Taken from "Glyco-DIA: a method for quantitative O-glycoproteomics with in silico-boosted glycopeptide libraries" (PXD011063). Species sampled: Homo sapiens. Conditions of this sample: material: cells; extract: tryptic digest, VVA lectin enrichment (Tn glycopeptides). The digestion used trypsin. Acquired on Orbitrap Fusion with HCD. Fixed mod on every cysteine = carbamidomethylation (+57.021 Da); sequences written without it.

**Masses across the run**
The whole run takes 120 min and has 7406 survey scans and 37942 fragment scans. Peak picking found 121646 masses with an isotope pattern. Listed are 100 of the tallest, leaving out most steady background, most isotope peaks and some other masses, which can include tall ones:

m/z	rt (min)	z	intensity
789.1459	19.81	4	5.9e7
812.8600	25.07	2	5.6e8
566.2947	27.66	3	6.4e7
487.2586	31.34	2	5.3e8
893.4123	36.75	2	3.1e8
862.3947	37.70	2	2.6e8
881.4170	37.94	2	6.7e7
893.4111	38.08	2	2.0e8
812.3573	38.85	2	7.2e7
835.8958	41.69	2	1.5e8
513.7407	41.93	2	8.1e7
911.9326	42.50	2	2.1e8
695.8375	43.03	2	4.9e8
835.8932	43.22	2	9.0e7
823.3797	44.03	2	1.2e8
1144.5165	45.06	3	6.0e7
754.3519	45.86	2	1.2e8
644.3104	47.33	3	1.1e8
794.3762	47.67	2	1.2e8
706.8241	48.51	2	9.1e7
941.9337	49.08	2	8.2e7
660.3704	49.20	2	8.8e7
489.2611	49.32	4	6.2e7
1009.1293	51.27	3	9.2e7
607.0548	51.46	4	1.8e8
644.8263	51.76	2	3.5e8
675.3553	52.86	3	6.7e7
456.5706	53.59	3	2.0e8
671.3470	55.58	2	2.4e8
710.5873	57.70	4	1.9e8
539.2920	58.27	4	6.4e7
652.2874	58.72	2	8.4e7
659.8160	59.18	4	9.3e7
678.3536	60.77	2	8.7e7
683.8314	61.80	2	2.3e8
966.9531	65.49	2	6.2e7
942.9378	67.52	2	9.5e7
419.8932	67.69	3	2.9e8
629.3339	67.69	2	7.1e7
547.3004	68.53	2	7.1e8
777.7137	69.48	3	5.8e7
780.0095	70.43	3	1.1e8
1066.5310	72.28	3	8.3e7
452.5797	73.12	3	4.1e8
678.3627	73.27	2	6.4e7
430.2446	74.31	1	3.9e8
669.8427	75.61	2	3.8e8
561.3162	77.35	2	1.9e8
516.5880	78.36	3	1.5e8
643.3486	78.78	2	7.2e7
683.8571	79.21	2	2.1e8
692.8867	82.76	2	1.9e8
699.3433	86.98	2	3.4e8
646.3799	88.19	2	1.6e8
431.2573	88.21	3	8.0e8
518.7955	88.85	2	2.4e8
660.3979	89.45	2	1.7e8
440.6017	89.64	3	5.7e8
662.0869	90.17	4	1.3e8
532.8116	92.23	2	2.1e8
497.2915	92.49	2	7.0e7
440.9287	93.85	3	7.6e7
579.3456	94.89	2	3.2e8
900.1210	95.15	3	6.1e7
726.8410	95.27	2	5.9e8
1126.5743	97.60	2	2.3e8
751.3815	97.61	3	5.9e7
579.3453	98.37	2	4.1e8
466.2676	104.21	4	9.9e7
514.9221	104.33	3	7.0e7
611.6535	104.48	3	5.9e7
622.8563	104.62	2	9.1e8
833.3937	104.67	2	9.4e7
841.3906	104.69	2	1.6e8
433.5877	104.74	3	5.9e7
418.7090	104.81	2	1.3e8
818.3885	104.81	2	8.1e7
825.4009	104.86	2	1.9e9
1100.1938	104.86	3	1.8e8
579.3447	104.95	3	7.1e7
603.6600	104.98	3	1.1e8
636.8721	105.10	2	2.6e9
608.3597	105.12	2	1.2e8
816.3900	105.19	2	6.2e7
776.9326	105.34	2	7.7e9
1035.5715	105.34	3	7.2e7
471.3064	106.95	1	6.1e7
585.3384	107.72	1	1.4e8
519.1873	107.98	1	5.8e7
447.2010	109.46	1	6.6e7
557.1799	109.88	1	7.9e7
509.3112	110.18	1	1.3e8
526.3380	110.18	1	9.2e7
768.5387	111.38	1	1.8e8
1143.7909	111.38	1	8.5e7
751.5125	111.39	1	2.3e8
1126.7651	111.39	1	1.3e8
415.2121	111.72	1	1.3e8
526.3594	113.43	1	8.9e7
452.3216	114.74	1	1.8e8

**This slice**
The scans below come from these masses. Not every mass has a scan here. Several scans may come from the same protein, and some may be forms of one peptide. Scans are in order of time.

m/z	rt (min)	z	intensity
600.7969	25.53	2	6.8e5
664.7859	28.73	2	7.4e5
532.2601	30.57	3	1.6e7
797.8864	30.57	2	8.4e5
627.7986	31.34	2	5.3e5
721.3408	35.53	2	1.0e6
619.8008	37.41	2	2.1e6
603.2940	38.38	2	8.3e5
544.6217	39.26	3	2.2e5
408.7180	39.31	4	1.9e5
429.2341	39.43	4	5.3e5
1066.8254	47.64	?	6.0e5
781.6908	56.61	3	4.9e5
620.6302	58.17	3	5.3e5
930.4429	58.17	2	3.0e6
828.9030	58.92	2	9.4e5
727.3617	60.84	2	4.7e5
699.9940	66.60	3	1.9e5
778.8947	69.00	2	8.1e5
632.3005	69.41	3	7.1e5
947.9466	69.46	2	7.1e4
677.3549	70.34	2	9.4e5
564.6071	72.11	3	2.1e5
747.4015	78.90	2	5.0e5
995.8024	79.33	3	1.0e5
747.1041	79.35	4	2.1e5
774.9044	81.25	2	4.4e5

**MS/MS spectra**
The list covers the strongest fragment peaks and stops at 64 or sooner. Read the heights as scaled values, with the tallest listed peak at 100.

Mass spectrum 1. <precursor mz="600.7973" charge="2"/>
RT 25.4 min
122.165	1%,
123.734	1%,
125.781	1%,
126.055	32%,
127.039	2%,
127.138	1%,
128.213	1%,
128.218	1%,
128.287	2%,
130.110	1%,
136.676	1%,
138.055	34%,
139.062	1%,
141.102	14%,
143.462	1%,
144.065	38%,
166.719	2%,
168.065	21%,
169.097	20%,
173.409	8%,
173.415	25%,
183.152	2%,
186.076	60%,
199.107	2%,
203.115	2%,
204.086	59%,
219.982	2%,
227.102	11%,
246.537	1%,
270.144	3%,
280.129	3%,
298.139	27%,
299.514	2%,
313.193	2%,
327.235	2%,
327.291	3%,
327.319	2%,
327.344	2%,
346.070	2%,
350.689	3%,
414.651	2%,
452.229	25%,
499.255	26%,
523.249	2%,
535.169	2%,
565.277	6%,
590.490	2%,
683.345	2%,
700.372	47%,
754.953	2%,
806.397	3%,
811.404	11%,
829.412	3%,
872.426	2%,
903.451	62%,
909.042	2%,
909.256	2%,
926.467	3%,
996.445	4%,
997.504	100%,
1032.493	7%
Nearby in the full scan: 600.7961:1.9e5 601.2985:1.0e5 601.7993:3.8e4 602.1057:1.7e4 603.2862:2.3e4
Peptide: APEPGAAT(O-HexNAc1)QR (prob. 0.90)
Matched peaks:
- Y0, 997.504
- HexNAc-H2O, 186.076
- HexNAc, 204.086
- y7, 700.372
- HexNAc fragment, 144.065
- HexNAc fragment, 138.055
- b3, 298.139
- Y0^2, 499.255
- HexNAc-2H2O, 168.065
- b2, 169.097
- a2, 141.102
- y8-H2O, 811.404
- internal PE, 227.102
- y7^2, 350.689
- a3, 270.144
- b3-H2O, 280.129
- y9, 926.467
- y8, 829.412
- y7-NH3, 683.345
- b6, 523.249
- internal PE-CO, 199.107

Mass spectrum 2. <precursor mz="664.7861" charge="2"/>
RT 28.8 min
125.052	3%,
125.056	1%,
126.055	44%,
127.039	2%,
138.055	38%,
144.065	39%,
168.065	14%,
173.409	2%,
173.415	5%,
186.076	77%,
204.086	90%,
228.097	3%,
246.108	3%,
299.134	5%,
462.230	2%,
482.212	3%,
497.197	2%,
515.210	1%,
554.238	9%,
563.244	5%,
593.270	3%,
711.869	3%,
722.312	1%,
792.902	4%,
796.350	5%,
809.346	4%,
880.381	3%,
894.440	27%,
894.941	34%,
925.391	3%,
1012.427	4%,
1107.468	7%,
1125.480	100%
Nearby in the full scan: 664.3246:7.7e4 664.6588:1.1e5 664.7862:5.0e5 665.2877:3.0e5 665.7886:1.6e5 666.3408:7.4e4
Peptide: SGTASEMGTER with O-linked sugar of composition HexNAc1 (+203.079 Da) (unlocalised) (prob. 0.90)
Matched peaks:
- Y0, 1125.480
- HexNAc, 204.086
- HexNAc-H2O, 186.076
- HexNAc fragment, 144.065
- HexNAc fragment, 138.055
- HexNAc-2H2O, 168.065
- b4-H2O, 299.134
- Y0^2, 563.244
- y7, 809.346
- y5, 593.270
- b3, 246.108
- y9-H2O^2, 482.212
- b3-H2O, 228.097
- y8, 880.381
- y4, 462.230
- b6-H2O, 515.210
- y6, 722.312

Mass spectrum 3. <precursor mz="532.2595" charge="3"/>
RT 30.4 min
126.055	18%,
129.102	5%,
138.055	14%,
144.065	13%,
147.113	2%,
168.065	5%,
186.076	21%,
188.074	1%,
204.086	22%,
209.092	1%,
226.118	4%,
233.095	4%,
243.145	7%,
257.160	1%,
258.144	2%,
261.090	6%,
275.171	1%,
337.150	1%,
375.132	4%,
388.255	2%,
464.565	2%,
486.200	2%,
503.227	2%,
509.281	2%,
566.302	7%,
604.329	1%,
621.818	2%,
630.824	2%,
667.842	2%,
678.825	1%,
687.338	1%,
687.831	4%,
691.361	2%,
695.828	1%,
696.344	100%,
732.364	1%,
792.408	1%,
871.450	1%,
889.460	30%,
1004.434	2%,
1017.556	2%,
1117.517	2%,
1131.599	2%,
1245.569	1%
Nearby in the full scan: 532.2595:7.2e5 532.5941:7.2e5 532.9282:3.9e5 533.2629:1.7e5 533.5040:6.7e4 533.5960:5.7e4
Peptide: MENKPTSSELQK plus O-linked sugar of composition HexNAc1 (+203.079 Da), site not determined (prob. 0.90)
Matched peaks:
- Y0^2, 696.344
- y8, 889.460
- HexNAc, 204.086
- HexNAc-H2O, 186.076
- HexNAc fragment, 138.055
- HexNAc fragment, 144.065
- internal NK, 243.145
- y10^2, 566.302
- b2, 261.090
- HexNAc-2H2O, 168.065
- y1-H2O, 129.102
- a2, 233.095
- b3, 375.132
- y1, 147.113
- b4, 503.227
- Y0^3, 464.565
- y11^2, 630.824
- y11-H2O^2, 621.818
- y3, 388.255
- y10, 1131.599
- y2-NH3, 258.144
- b4-NH3, 486.200
- b9, 1004.434
- b10, 1117.517
- y9, 1017.556
- y9^2, 509.281
- y6, 691.361
- y8-H2O, 871.450
- y2, 275.171
- y7, 792.408
- y2-H2O, 257.160
- b11, 1245.569
- y5, 604.329

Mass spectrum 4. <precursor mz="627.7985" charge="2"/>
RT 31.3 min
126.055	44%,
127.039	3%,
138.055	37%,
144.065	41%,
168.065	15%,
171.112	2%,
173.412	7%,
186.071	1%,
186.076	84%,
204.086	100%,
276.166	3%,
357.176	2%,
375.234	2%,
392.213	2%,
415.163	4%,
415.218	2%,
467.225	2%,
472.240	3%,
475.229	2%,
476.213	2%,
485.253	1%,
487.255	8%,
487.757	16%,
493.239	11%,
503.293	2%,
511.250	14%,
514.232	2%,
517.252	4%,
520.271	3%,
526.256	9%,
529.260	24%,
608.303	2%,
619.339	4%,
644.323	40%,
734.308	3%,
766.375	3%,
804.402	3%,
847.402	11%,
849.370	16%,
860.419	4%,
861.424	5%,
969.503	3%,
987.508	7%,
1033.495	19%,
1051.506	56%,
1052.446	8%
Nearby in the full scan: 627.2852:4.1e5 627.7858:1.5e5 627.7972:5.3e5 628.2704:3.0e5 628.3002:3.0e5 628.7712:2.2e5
Peptide: EGVM(ox)VQTSGK plus O-linked sugar of composition HexNAc1 (+203.079 Da), site not determined (prob. 0.90)
Matched peaks:
- HexNAc, 204.086
- HexNAc-H2O, 186.076
- Y0, 1051.506
- HexNAc fragment, 144.065
- HexNAc fragment, 138.055
- HexNAc-2H2O, 168.065
- Y0^2, 526.256
- b4-H2O, 415.163
- y6, 619.339
- y7, 766.375
- y5, 520.271
- y4, 392.213
- b5-H2O, 514.232

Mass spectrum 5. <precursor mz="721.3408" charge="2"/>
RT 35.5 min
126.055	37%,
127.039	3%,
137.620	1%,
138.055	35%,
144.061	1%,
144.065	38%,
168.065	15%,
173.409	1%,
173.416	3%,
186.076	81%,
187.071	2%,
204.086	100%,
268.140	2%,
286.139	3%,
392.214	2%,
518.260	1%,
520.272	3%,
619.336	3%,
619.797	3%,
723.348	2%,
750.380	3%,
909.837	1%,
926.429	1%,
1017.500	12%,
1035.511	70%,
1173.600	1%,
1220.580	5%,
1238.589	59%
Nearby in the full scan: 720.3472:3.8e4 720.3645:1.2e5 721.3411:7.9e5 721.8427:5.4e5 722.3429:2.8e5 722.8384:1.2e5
Peptide: EGVMVQTSGK with O-linked sugar of composition HexNAc2 (+406.159 Da); the site is not settled (prob. 0.90)
Matched peaks:
- HexNAc, 204.086
- HexNAc-H2O, 186.076
- Y0, 1035.511
- Y1, 1238.589
- HexNAc fragment, 144.065
- HexNAc fragment, 138.055
- HexNAc-2H2O, 168.065
- y7, 750.380
- Y1^2, 619.797
- y6, 619.336
- y5, 520.272
- b3, 286.139
- b2, 187.071
- y4, 392.214
- Y0^2, 518.260

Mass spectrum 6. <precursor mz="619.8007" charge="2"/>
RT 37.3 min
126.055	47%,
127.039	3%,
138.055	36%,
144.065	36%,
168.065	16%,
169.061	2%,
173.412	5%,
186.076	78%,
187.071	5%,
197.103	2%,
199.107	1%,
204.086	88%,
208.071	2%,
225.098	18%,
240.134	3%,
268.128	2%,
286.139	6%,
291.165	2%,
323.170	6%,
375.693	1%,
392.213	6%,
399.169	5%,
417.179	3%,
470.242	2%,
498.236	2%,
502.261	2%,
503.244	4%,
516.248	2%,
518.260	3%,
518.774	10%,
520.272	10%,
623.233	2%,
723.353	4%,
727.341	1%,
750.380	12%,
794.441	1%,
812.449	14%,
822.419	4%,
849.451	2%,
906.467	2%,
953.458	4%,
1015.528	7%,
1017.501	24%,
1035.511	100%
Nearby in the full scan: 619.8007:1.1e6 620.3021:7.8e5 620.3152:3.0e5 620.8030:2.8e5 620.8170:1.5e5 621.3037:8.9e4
Peptide: EGVMVQTSGK and O-linked sugar of composition HexNAc1 (+203.079 Da), position not fixed by the fragments (prob. 0.90)
Matched peaks:
- Y0, 1035.511
- HexNAc, 204.086
- HexNAc-H2O, 186.076
- HexNAc fragment, 144.065
- HexNAc fragment, 138.055
- HexNAc-2H2O, 168.065
- y7, 750.380
- y5, 520.272
- y4, 392.213
- b3, 286.139
- b2, 187.071
- b4-H2O, 399.169
- y5-NH3, 503.244
- b4, 417.179
- Y0^2, 518.260
- b2-H2O, 169.061
- b5-H2O, 498.236
- b3-H2O, 268.128
- y8, 849.451
- y9, 906.467
- y3, 291.165
- y5-H2O, 502.261
- b5, 516.248
- y7^2, 375.693
- b7-H2O, 727.341

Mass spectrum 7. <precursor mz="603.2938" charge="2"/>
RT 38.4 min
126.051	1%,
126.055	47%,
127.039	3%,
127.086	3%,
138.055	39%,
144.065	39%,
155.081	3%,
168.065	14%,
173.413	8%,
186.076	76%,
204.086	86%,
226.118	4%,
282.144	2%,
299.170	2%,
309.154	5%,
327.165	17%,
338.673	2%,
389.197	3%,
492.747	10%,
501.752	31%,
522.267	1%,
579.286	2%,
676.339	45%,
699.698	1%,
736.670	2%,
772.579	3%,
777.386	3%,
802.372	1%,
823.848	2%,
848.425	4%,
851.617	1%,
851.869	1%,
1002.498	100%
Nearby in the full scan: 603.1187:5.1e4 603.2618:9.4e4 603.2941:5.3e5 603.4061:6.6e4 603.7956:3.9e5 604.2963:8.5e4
Peptide: GPATPGPSYR and O-linked sugar of composition HexNAc1 (+203.079 Da), position not fixed by the fragments (prob. 0.90)
Matched peaks:
- Y0, 1002.498
- HexNAc, 204.086
- HexNAc-H2O, 186.076
- y6, 676.339
- HexNAc fragment, 144.065
- HexNAc fragment, 138.055
- Y0^2, 501.752
- b4, 327.165
- HexNAc-2H2O, 168.065
- b4-H2O, 309.154
- b3, 226.118
- y8, 848.425
- y7, 777.386
- b2, 155.081
- y7^2, 389.197
- a2, 127.086
- a4, 299.170
- y5, 579.286
- y6^2, 338.673
- y4, 522.267

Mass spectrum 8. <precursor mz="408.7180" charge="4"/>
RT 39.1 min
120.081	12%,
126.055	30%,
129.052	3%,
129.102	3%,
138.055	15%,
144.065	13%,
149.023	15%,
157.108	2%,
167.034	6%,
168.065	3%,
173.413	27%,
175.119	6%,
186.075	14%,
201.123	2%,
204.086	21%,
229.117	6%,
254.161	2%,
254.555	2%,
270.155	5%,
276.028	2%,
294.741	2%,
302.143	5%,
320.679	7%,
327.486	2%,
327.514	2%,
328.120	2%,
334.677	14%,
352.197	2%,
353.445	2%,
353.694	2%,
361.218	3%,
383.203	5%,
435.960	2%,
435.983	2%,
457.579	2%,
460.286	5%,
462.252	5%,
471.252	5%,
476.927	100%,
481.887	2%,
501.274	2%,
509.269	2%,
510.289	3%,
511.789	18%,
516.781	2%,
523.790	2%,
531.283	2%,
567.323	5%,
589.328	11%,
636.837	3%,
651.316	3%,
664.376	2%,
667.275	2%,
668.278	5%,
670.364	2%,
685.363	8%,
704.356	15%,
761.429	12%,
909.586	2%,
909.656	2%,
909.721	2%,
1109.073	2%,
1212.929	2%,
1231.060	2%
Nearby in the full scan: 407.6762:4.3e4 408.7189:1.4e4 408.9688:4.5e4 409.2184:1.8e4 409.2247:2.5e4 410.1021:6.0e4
Peptide: RPEREPPPT(O-HexNAc1)PPR (prob. 0.90)
Matched peaks:
- Y0^3, 476.927
- HexNAc, 204.086
- HexNAc fragment, 138.055
- HexNAc-H2O, 186.075
- b5^2, 334.677
- HexNAc fragment, 144.065
- y7, 761.429
- y1, 175.119
- b4^2, 270.155
- b3, 383.203
- y5, 567.323
- b8-H2O^2, 471.252
- HexNAc-2H2O, 168.065
- b5-NH3, 651.316
- y11^2, 636.837
- y9^2, 523.790
- b2, 254.161
- y3-NH3, 352.197
- y1-H2O, 157.108
- y6, 664.376

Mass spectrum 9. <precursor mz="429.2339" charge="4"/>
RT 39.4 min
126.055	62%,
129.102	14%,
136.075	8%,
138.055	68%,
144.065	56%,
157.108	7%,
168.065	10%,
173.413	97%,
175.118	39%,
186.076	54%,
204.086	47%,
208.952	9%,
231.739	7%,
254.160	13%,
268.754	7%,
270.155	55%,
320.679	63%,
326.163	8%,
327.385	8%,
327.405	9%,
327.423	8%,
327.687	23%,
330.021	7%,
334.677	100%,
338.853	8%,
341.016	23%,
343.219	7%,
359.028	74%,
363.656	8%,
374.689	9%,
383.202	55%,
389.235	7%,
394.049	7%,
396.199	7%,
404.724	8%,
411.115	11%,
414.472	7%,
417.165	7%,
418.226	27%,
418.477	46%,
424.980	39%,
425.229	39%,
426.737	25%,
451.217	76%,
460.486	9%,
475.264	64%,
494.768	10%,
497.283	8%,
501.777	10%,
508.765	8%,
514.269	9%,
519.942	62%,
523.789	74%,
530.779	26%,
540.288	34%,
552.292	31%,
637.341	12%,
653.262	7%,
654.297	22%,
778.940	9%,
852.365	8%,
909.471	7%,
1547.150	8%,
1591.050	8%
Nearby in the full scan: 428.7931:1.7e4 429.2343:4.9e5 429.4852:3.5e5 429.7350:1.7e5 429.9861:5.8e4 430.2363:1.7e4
Peptide: RPEREPPPTPPRER (prob. 0.99)
Matched peaks:
- b5^2, 334.677
- y9^2, 523.789
- y8^2, 475.264
- y13^3, 519.942
- b3, 383.202
- b4^2, 270.155
- precursor-NH3^4 13C, 425.229
- y1, 175.118
- precursor-NH3^4, 424.980
- y4-NH3, 540.288
- y7-NH3^2, 418.226
- b9^2, 530.779
- y7^2, 426.737
- y5^2, 327.687
- b2, 254.160
- y5-NH3, 637.341
- b6-NH3^2, 374.689
- b5-NH3^2, 326.163
- y1-H2O, 157.108

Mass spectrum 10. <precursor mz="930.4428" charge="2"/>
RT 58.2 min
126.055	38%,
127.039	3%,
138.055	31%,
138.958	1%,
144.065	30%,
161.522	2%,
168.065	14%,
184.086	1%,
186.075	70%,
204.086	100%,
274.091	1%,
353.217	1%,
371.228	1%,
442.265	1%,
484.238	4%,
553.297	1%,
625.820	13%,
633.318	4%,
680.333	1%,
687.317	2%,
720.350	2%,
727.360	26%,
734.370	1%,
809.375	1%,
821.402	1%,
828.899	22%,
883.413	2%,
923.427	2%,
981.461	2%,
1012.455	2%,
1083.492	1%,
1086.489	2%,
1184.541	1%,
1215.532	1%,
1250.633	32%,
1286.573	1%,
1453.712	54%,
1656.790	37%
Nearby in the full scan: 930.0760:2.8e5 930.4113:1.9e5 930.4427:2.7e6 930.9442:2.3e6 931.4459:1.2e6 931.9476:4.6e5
Peptide: LGVTAEYSPASR and O-linked sugar of composition HexNAc3 (+609.238 Da), position not fixed by the fragments (prob. 0.90)
Matched peaks:
- HexNAc, 204.086
- HexNAc-H2O, 186.075
- Y1, 1453.712
- Y0, 1250.633
- HexNAc fragment, 138.055
- HexNAc fragment, 144.065
- Y1^2, 727.360
- HexNAc-2H2O, 168.065
- Y0^2, 625.820
- y9, 981.461
- y7, 809.375
- b4-H2O, 353.217
- b5, 442.265
- b8, 821.402
- y6, 680.333
- b4, 371.228
- b6-H2O, 553.297
- b7, 734.370

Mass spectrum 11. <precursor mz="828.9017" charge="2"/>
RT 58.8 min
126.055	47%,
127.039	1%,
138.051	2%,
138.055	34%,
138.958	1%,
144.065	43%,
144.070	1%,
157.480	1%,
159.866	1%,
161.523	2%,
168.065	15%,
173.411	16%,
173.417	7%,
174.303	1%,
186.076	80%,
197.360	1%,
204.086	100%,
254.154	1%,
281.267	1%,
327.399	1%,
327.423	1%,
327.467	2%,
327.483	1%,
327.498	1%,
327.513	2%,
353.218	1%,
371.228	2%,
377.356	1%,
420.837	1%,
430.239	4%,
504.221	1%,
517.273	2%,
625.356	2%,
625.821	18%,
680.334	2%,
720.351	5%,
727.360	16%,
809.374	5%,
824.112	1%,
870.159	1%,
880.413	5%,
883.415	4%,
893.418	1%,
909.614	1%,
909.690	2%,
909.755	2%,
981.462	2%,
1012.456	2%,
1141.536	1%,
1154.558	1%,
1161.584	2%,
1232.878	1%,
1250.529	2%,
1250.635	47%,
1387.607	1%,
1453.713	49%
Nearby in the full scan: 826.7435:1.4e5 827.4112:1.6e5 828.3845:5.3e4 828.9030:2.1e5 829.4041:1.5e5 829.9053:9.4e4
Peptide: LGVTAEYSPASR with O-linked sugar of composition HexNAc2 (+406.159 Da) (unlocalised) (prob. 0.90)
Matched peaks:
- HexNAc, 204.086
- HexNAc-H2O, 186.076
- Y1, 1453.713
- Y0, 1250.635
- HexNAc fragment, 144.065
- HexNAc fragment, 138.055
- Y0^2, 625.821
- Y1^2, 727.360
- HexNAc-2H2O, 168.065
- y7, 809.374
- y8, 880.413
- y4, 430.239
- y9, 981.462
- y6, 680.334
- y5, 517.273
- b4, 371.228
- b4-H2O, 353.218

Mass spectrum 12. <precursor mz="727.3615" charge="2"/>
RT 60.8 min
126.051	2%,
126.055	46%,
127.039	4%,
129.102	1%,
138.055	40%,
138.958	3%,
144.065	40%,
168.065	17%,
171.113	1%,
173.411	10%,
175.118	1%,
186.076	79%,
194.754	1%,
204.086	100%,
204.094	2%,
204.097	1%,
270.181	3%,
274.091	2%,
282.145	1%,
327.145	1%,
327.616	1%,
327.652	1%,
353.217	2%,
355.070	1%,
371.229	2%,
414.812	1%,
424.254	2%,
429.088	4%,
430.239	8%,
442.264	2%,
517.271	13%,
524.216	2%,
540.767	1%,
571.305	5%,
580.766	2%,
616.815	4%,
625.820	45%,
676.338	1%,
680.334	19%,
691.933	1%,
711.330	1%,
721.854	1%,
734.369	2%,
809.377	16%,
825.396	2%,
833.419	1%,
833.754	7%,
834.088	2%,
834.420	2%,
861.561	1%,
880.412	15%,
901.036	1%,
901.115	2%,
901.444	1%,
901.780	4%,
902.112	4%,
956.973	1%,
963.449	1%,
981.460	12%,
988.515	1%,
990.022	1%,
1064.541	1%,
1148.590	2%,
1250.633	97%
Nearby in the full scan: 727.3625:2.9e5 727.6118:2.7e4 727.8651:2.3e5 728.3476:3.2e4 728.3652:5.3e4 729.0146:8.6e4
Peptide: LGVTAEYSPASR + O-linked sugar of composition HexNAc1 (+203.079 Da) (site open) (prob. 0.90)
Matched peaks:
- HexNAc, 204.086
- Y0, 1250.633
- HexNAc-H2O, 186.076
- Y0^2, 625.820
- HexNAc fragment, 138.055
- HexNAc fragment, 144.065
- y6, 680.334
- HexNAc-2H2O, 168.065
- y7, 809.377
- y8, 880.412
- y5, 517.271
- y9, 981.460
- y4, 430.239
- b6, 571.305
- b3, 270.181
- b5, 442.264
- b4-H2O, 353.217
- b4, 371.229
- b7, 734.369
- b5-H2O, 424.254
- y1, 175.118
- y9-H2O, 963.449
- y10^2, 540.767
- b2, 171.113

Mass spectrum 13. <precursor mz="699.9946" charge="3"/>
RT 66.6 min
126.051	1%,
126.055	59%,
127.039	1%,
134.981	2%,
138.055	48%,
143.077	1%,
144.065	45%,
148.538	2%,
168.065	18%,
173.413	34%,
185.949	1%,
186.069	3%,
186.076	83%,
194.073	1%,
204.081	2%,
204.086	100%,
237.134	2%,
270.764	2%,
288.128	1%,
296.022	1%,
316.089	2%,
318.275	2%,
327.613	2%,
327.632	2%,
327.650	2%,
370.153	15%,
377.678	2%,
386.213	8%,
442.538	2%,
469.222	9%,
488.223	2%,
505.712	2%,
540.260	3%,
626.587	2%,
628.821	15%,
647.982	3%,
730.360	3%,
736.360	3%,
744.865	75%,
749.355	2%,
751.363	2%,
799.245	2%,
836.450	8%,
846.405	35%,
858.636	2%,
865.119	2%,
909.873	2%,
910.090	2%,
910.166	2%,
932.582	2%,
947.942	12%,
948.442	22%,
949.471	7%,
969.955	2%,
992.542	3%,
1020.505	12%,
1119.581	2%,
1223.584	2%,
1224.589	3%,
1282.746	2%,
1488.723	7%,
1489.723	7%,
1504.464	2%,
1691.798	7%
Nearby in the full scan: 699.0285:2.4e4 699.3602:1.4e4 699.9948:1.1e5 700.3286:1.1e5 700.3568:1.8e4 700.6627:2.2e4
Peptide: TMHVATVFTDGGPR with O-linked sugar of composition HexNAc3 (+609.238 Da); the site is not settled (prob. 0.90)
Matched peaks:
- HexNAc, 204.086
- HexNAc-H2O, 186.076
- Y0^2, 744.865
- HexNAc fragment, 138.055
- HexNAc fragment, 144.065
- Y1^2, 846.405
- HexNAc-2H2O, 168.065
- b3, 370.153
- y12^2, 628.821
- y10, 1020.505
- b4, 469.222
- y4, 386.213
- Y0 13C, 1489.723
- Y0, 1488.723
- y9, 949.471
- Y1, 1691.798
- b5, 540.260
- y11, 1119.581
- y7, 749.355
- internal HV, 237.134

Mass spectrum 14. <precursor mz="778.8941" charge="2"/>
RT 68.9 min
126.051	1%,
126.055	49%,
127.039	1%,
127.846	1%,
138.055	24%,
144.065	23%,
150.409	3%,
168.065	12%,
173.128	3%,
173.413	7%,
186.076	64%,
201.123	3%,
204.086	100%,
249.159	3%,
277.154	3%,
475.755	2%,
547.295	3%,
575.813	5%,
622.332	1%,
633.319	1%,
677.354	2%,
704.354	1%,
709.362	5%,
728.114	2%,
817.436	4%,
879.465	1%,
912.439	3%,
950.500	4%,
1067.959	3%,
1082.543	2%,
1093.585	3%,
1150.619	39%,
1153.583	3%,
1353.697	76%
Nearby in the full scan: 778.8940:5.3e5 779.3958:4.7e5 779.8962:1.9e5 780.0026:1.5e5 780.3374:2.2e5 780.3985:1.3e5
Peptide: SIAGISYGQVR with O-linked sugar of composition HexNAc2 (+406.159 Da) (unlocalised) (prob. 0.90)
Matched peaks:
- HexNAc, 204.086
- Y1, 1353.697
- HexNAc-H2O, 186.076
- Y0, 1150.619
- HexNAc fragment, 138.055
- HexNAc fragment, 144.065
- HexNAc-2H2O, 168.065
- Y0^2, 575.813
- y6, 709.362
- y9, 950.500
- b2, 201.123
- a2, 173.128
- y9^2, 475.755
- Y1^2, 677.354
- y8, 879.465
- y5, 622.332

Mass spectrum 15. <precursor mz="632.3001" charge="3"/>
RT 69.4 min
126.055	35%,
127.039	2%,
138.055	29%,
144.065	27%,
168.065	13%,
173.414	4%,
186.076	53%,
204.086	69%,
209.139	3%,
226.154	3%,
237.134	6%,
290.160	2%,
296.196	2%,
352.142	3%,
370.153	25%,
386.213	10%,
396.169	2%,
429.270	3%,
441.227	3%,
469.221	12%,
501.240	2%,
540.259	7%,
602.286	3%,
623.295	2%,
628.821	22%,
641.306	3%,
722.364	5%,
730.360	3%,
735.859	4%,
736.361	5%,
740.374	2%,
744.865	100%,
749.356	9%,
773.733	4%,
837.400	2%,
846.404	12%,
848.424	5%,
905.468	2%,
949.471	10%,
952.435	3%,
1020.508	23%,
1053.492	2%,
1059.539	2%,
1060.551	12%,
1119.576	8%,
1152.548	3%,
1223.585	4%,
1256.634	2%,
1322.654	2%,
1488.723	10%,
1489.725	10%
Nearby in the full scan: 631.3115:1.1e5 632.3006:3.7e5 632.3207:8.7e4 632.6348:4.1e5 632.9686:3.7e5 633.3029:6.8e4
Peptide: TMHVATVFTDGGPR with O-linked sugar of composition HexNAc2 (+406.159 Da) (unlocalised) (prob. 0.90)
Matched peaks:
- Y0^2, 744.865
- HexNAc, 204.086
- HexNAc-H2O, 186.076
- HexNAc fragment, 138.055
- HexNAc fragment, 144.065
- b3, 370.153
- y10, 1020.508
- y12^2, 628.821
- HexNAc-2H2O, 168.065
- Y1^2, 846.404
- b4, 469.221
- Y0, 1488.723
- Y0 13C, 1489.725
- y9, 949.471
- y4, 386.213
- y7, 749.356
- y11, 1119.576
- b5, 540.259
- internal HV, 237.134
- y8, 848.424
- b7-H2O, 722.364
- internal HV-CO, 209.139
- b3-H2O, 352.142
- a4, 441.227
- y6, 602.286
- b6, 641.306
- b6-H2O, 623.295
- b7, 740.374
- y12, 1256.634
- y5, 501.240

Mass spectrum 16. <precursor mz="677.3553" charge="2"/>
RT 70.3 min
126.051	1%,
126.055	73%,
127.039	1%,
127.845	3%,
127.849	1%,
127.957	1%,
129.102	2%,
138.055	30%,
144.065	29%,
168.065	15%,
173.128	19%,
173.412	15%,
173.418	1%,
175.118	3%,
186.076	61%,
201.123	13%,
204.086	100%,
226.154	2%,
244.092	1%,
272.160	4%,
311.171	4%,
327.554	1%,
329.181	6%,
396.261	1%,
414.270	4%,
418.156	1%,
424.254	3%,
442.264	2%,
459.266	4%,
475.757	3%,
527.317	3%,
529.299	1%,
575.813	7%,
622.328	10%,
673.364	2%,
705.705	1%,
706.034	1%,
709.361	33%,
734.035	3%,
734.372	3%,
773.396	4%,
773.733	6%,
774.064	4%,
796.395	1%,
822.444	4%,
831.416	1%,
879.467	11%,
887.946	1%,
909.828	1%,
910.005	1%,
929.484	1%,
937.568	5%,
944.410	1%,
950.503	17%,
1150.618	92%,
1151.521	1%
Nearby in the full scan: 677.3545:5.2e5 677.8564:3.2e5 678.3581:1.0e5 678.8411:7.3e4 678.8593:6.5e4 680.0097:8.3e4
Peptide: SIAGISYGQVR with O-linked sugar of composition HexNAc1 (+203.079 Da) (unlocalised) (prob. 0.90)
Matched peaks:
- HexNAc, 204.086
- Y0, 1150.618
- HexNAc-H2O, 186.076
- y6, 709.361
- HexNAc fragment, 138.055
- HexNAc fragment, 144.065
- a2, 173.128
- y9, 950.503
- HexNAc-2H2O, 168.065
- b2, 201.123
- y8, 879.467
- y5, 622.328
- Y0^2, 575.813
- b4, 329.181
- b3, 272.160
- y4, 459.266
- b4-H2O, 311.171
- a5, 414.270
- y7, 822.444
- y1, 175.118
- y9^2, 475.757
- b5-H2O, 424.254
- b5, 442.264
- b6, 529.299

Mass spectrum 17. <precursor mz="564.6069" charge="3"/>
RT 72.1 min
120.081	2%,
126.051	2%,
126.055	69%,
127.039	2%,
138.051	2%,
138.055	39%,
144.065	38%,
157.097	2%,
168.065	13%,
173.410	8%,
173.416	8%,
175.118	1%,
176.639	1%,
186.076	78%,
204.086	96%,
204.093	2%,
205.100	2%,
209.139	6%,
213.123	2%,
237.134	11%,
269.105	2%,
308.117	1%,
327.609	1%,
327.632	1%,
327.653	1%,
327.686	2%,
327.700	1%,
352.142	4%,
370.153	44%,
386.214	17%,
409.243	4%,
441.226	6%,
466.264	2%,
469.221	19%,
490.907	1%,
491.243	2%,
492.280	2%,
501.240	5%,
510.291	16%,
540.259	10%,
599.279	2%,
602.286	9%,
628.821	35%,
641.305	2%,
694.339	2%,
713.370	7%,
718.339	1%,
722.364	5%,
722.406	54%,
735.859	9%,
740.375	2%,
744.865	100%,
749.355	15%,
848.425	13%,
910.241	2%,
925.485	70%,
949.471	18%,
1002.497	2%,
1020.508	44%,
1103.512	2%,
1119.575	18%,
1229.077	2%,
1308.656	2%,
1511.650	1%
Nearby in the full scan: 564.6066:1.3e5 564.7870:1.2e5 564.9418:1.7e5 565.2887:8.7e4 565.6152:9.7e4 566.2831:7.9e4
Peptide: TMHVATVFTDGGPR with O-linked sugar of composition HexNAc1 (+203.079 Da) (unlocalised) (prob. 0.90)
Matched peaks:
- Y0^2, 744.865
- HexNAc, 204.086
- HexNAc-H2O, 186.076
- y10, 1020.508
- b3, 370.153
- HexNAc fragment, 138.055
- HexNAc fragment, 144.065
- y12^2, 628.821
- b4, 469.221
- y9, 949.471
- y11, 1119.575
- y4, 386.214
- y7, 749.355
- HexNAc-2H2O, 168.065
- y8, 848.425
- internal HV, 237.134
- b5, 540.259
- y6, 602.286
- a4, 441.226
- internal HV-CO, 209.139
- b7-H2O, 722.364
- y5, 501.240
- b3-H2O, 352.142
- a2, 205.100
- imm. F, 120.081
- b6, 641.305
- y13^2, 694.339
- b7, 740.375
- y10-H2O, 1002.497
- b10, 1103.512
- internal MH, 269.105
- y1, 175.118

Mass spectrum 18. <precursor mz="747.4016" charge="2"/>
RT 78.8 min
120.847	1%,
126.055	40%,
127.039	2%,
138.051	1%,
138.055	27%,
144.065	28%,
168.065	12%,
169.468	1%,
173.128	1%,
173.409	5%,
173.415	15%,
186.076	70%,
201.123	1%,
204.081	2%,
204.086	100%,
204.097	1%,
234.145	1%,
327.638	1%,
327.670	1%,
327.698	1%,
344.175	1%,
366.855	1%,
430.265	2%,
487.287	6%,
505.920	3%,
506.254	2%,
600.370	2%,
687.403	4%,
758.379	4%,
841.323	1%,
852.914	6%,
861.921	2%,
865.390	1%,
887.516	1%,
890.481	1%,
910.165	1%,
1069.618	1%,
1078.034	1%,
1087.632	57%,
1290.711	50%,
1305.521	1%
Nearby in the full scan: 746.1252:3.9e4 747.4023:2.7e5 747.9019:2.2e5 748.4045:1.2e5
Peptide: SLTVSLGPVSK, carrying O-linked sugar of composition HexNAc2 (+406.159 Da) at an undetermined site (prob. 0.90)
Matched peaks:
- HexNAc, 204.086
- HexNAc-H2O, 186.076
- Y0, 1087.632
- Y1, 1290.711
- HexNAc fragment, 144.065
- HexNAc fragment, 138.055
- HexNAc-2H2O, 168.065
- y5, 487.287
- y7, 687.403
- y4, 430.265
- y6, 600.370
- y9, 887.516
- a2, 173.128
- y2, 234.145
- b2, 201.123

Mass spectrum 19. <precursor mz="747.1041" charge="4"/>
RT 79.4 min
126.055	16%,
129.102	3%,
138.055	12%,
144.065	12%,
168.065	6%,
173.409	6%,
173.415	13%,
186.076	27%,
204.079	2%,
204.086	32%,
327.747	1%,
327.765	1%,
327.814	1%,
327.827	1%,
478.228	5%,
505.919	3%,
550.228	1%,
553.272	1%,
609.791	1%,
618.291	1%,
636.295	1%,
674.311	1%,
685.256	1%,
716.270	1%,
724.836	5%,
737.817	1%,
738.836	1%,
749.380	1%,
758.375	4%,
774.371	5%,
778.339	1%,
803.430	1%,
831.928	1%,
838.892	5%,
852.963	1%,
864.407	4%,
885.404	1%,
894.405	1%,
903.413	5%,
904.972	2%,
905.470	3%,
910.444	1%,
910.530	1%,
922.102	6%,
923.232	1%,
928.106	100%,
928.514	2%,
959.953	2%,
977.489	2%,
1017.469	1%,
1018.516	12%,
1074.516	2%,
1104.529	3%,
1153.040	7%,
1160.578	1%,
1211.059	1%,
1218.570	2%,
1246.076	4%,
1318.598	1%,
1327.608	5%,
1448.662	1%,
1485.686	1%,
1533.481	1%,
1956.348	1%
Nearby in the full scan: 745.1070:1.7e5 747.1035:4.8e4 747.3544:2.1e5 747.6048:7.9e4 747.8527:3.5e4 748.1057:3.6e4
Peptide: KYADGTIDIEEVTENPKTEVCGGEK and O-linked sugar of composition HexNAc1 (+203.079 Da), position not fixed by the fragments (prob. 0.90)
Matched peaks:
- Y0^3, 928.106
- HexNAc, 204.086
- HexNAc-H2O, 186.076
- HexNAc fragment, 144.065
- HexNAc fragment, 138.055
- y21^2, 1153.040
- HexNAc-2H2O, 168.065
- y13^2, 724.836
- b4, 478.228
- y15^2, 838.892
- y16^2, 903.413
- y14^2, 774.371
- y24^2, 1327.608
- y23^2, 1246.076
- b8, 864.407
- y10, 1104.529
- y1-H2O, 129.102
- y11, 1218.570
- y17^2, 959.953
- b9, 977.489
- y13, 1448.662
- b6, 636.295
- y24^3, 885.404
- y18^2, 1017.469
- y5, 550.228
- b7, 749.380
- b11^2, 618.291
- b24^2, 1318.598
- y16-H2O^2, 894.405
- y7, 778.339
- y12^2, 674.311
- y11^2, 609.791

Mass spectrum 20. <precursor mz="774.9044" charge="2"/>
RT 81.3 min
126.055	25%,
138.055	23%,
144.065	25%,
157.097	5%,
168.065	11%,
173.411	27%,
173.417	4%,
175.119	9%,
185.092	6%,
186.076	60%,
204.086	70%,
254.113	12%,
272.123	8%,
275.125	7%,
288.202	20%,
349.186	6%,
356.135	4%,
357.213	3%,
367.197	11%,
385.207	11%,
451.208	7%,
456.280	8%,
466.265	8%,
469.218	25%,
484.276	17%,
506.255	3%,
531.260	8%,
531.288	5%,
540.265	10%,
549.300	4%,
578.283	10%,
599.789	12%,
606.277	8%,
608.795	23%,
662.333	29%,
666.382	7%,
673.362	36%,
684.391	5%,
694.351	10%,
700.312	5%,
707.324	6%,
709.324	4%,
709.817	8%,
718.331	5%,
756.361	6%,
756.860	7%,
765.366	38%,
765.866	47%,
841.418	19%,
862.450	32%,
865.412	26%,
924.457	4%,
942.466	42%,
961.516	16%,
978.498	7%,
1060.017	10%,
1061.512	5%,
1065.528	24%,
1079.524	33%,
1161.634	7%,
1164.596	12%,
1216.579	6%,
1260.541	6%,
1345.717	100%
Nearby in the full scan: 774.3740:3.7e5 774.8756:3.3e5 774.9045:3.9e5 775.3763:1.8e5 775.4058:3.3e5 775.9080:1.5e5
Peptide: SPSLVSLPTESTK plus O-linked sugar of composition HexNAc1 (+203.079 Da), site not determined (prob. 0.90)
Matched peaks:
- Y0, 1345.717
- HexNAc, 204.086
- HexNAc-H2O, 186.076
- Y0^2, 673.362
- y8, 862.450
- y6, 662.333
- HexNAc fragment, 144.065
- HexNAc fragment, 138.055
- b5, 484.276
- y9, 961.516
- b3-H2O, 254.113
- HexNAc-2H2O, 168.065
- b4, 385.207
- b4-H2O, 367.197
- a5, 456.280
- b5-H2O, 466.265
- b3, 272.123
- y11, 1161.634
- b7-H2O, 666.382
- b2, 185.092
- b7, 684.391
- a2, 157.097
- a4, 357.213

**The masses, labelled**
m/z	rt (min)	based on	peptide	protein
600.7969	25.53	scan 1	APEPGAAT(O-HexNAc1)QR	HEG1
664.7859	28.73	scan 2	SGTASEMGTER with O-linked sugar of composition HexNAc1 (+203.079 Da); the site is not settled	HEG1
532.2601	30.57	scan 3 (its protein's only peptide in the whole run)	MENKPTSSELQK with O-linked sugar of composition HexNAc1 (+203.079 Da) (unlocalised)	PAM (rests on one peptide)
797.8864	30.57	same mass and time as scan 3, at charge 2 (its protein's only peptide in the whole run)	MENKPTSSELQK with O-linked sugar of composition HexNAc1 (+203.079 Da); the site is not settled	PAM (rests on one peptide)
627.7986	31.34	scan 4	EGVM(ox)VQTSGK with O-linked sugar of composition HexNAc1 (+203.079 Da) (unlocalised)	HEG1
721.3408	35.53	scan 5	EGVMVQTSGK, carrying O-linked sugar of composition HexNAc2 (+406.159 Da) at an undetermined site	HEG1
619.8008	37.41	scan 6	EGVMVQTSGK with O-linked sugar of composition HexNAc1 (+203.079 Da); the site is not settled	HEG1
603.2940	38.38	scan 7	GPATPGPSYR plus O-linked sugar of composition HexNAc1 (+203.079 Da), site not determined	HEG1
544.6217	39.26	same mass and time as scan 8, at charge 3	RPEREPPPT(O-HexNAc1)PPR	HEG1
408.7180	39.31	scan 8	RPEREPPPT(O-HexNAc1)PPR	HEG1
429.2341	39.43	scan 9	RPEREPPPTPPRER	HEG1
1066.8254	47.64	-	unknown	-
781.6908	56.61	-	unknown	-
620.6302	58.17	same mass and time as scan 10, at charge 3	LGVTAEYSPASR, carrying O-linked sugar of composition HexNAc3 (+609.238 Da) at an undetermined site	HEG1
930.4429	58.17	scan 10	LGVTAEYSPASR and O-linked sugar of composition HexNAc3 (+609.238 Da), position not fixed by the fragments	HEG1
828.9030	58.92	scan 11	LGVTAEYSPASR and O-linked sugar of composition HexNAc2 (+406.159 Da), position not fixed by the fragments	HEG1
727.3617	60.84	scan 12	LGVTAEYSPASR plus O-linked sugar of composition HexNAc1 (+203.079 Da), site not determined	HEG1
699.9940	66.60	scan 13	TMHVATVFTDGGPR + O-linked sugar of composition HexNAc3 (+609.238 Da) (site open)	HEG1
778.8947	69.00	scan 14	SIAGISYGQVR plus O-linked sugar of composition HexNAc2 (+406.159 Da), site not determined	HEG1
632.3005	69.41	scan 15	TMHVATVFTDGGPR plus O-linked sugar of composition HexNAc2 (+406.159 Da), site not determined	HEG1
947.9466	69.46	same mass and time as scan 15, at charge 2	TMHVATVFTDGGPR, carrying O-linked sugar of composition HexNAc2 (+406.159 Da) at an undetermined site	HEG1
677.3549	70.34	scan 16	SIAGISYGQVR with O-linked sugar of composition HexNAc1 (+203.079 Da) (unlocalised)	HEG1
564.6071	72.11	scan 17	TMHVATVFTDGGPR, carrying O-linked sugar of composition HexNAc1 (+203.079 Da) at an undetermined site	HEG1
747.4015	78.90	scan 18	SLTVSLGPVSK plus O-linked sugar of composition HexNAc2 (+406.159 Da), site not determined	HEG1
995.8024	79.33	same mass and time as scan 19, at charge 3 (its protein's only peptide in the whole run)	KYADGTIDIEEVTENPKTEVCGGEK plus O-linked sugar of composition HexNAc1 (+203.079 Da), site not determined	IGF1R (rests on one peptide)
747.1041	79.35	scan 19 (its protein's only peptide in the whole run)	KYADGTIDIEEVTENPKTEVCGGEK and O-linked sugar of composition HexNAc1 (+203.079 Da), position not fixed by the fragments	IGF1R (rests on one peptide)
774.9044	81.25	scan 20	SPSLVSLPTESTK plus O-linked sugar of composition HexNAc1 (+203.079 Da), site not determined	HEG1

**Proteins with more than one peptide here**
- Scans 1, 2, 4, 5, 6, 7, 8, 9, 10, 11, 12, 13, 14, 15, 16, 17, 18 and 20: 11 peptides of Protein HEG homolog 1 (HEG1, Q9ULI3). These scans cover residues 59-72, 74-93, 140-149, 228-238, 328-341, 345-355, 529-539, 795-807 and 931-942 of its 1381 residues.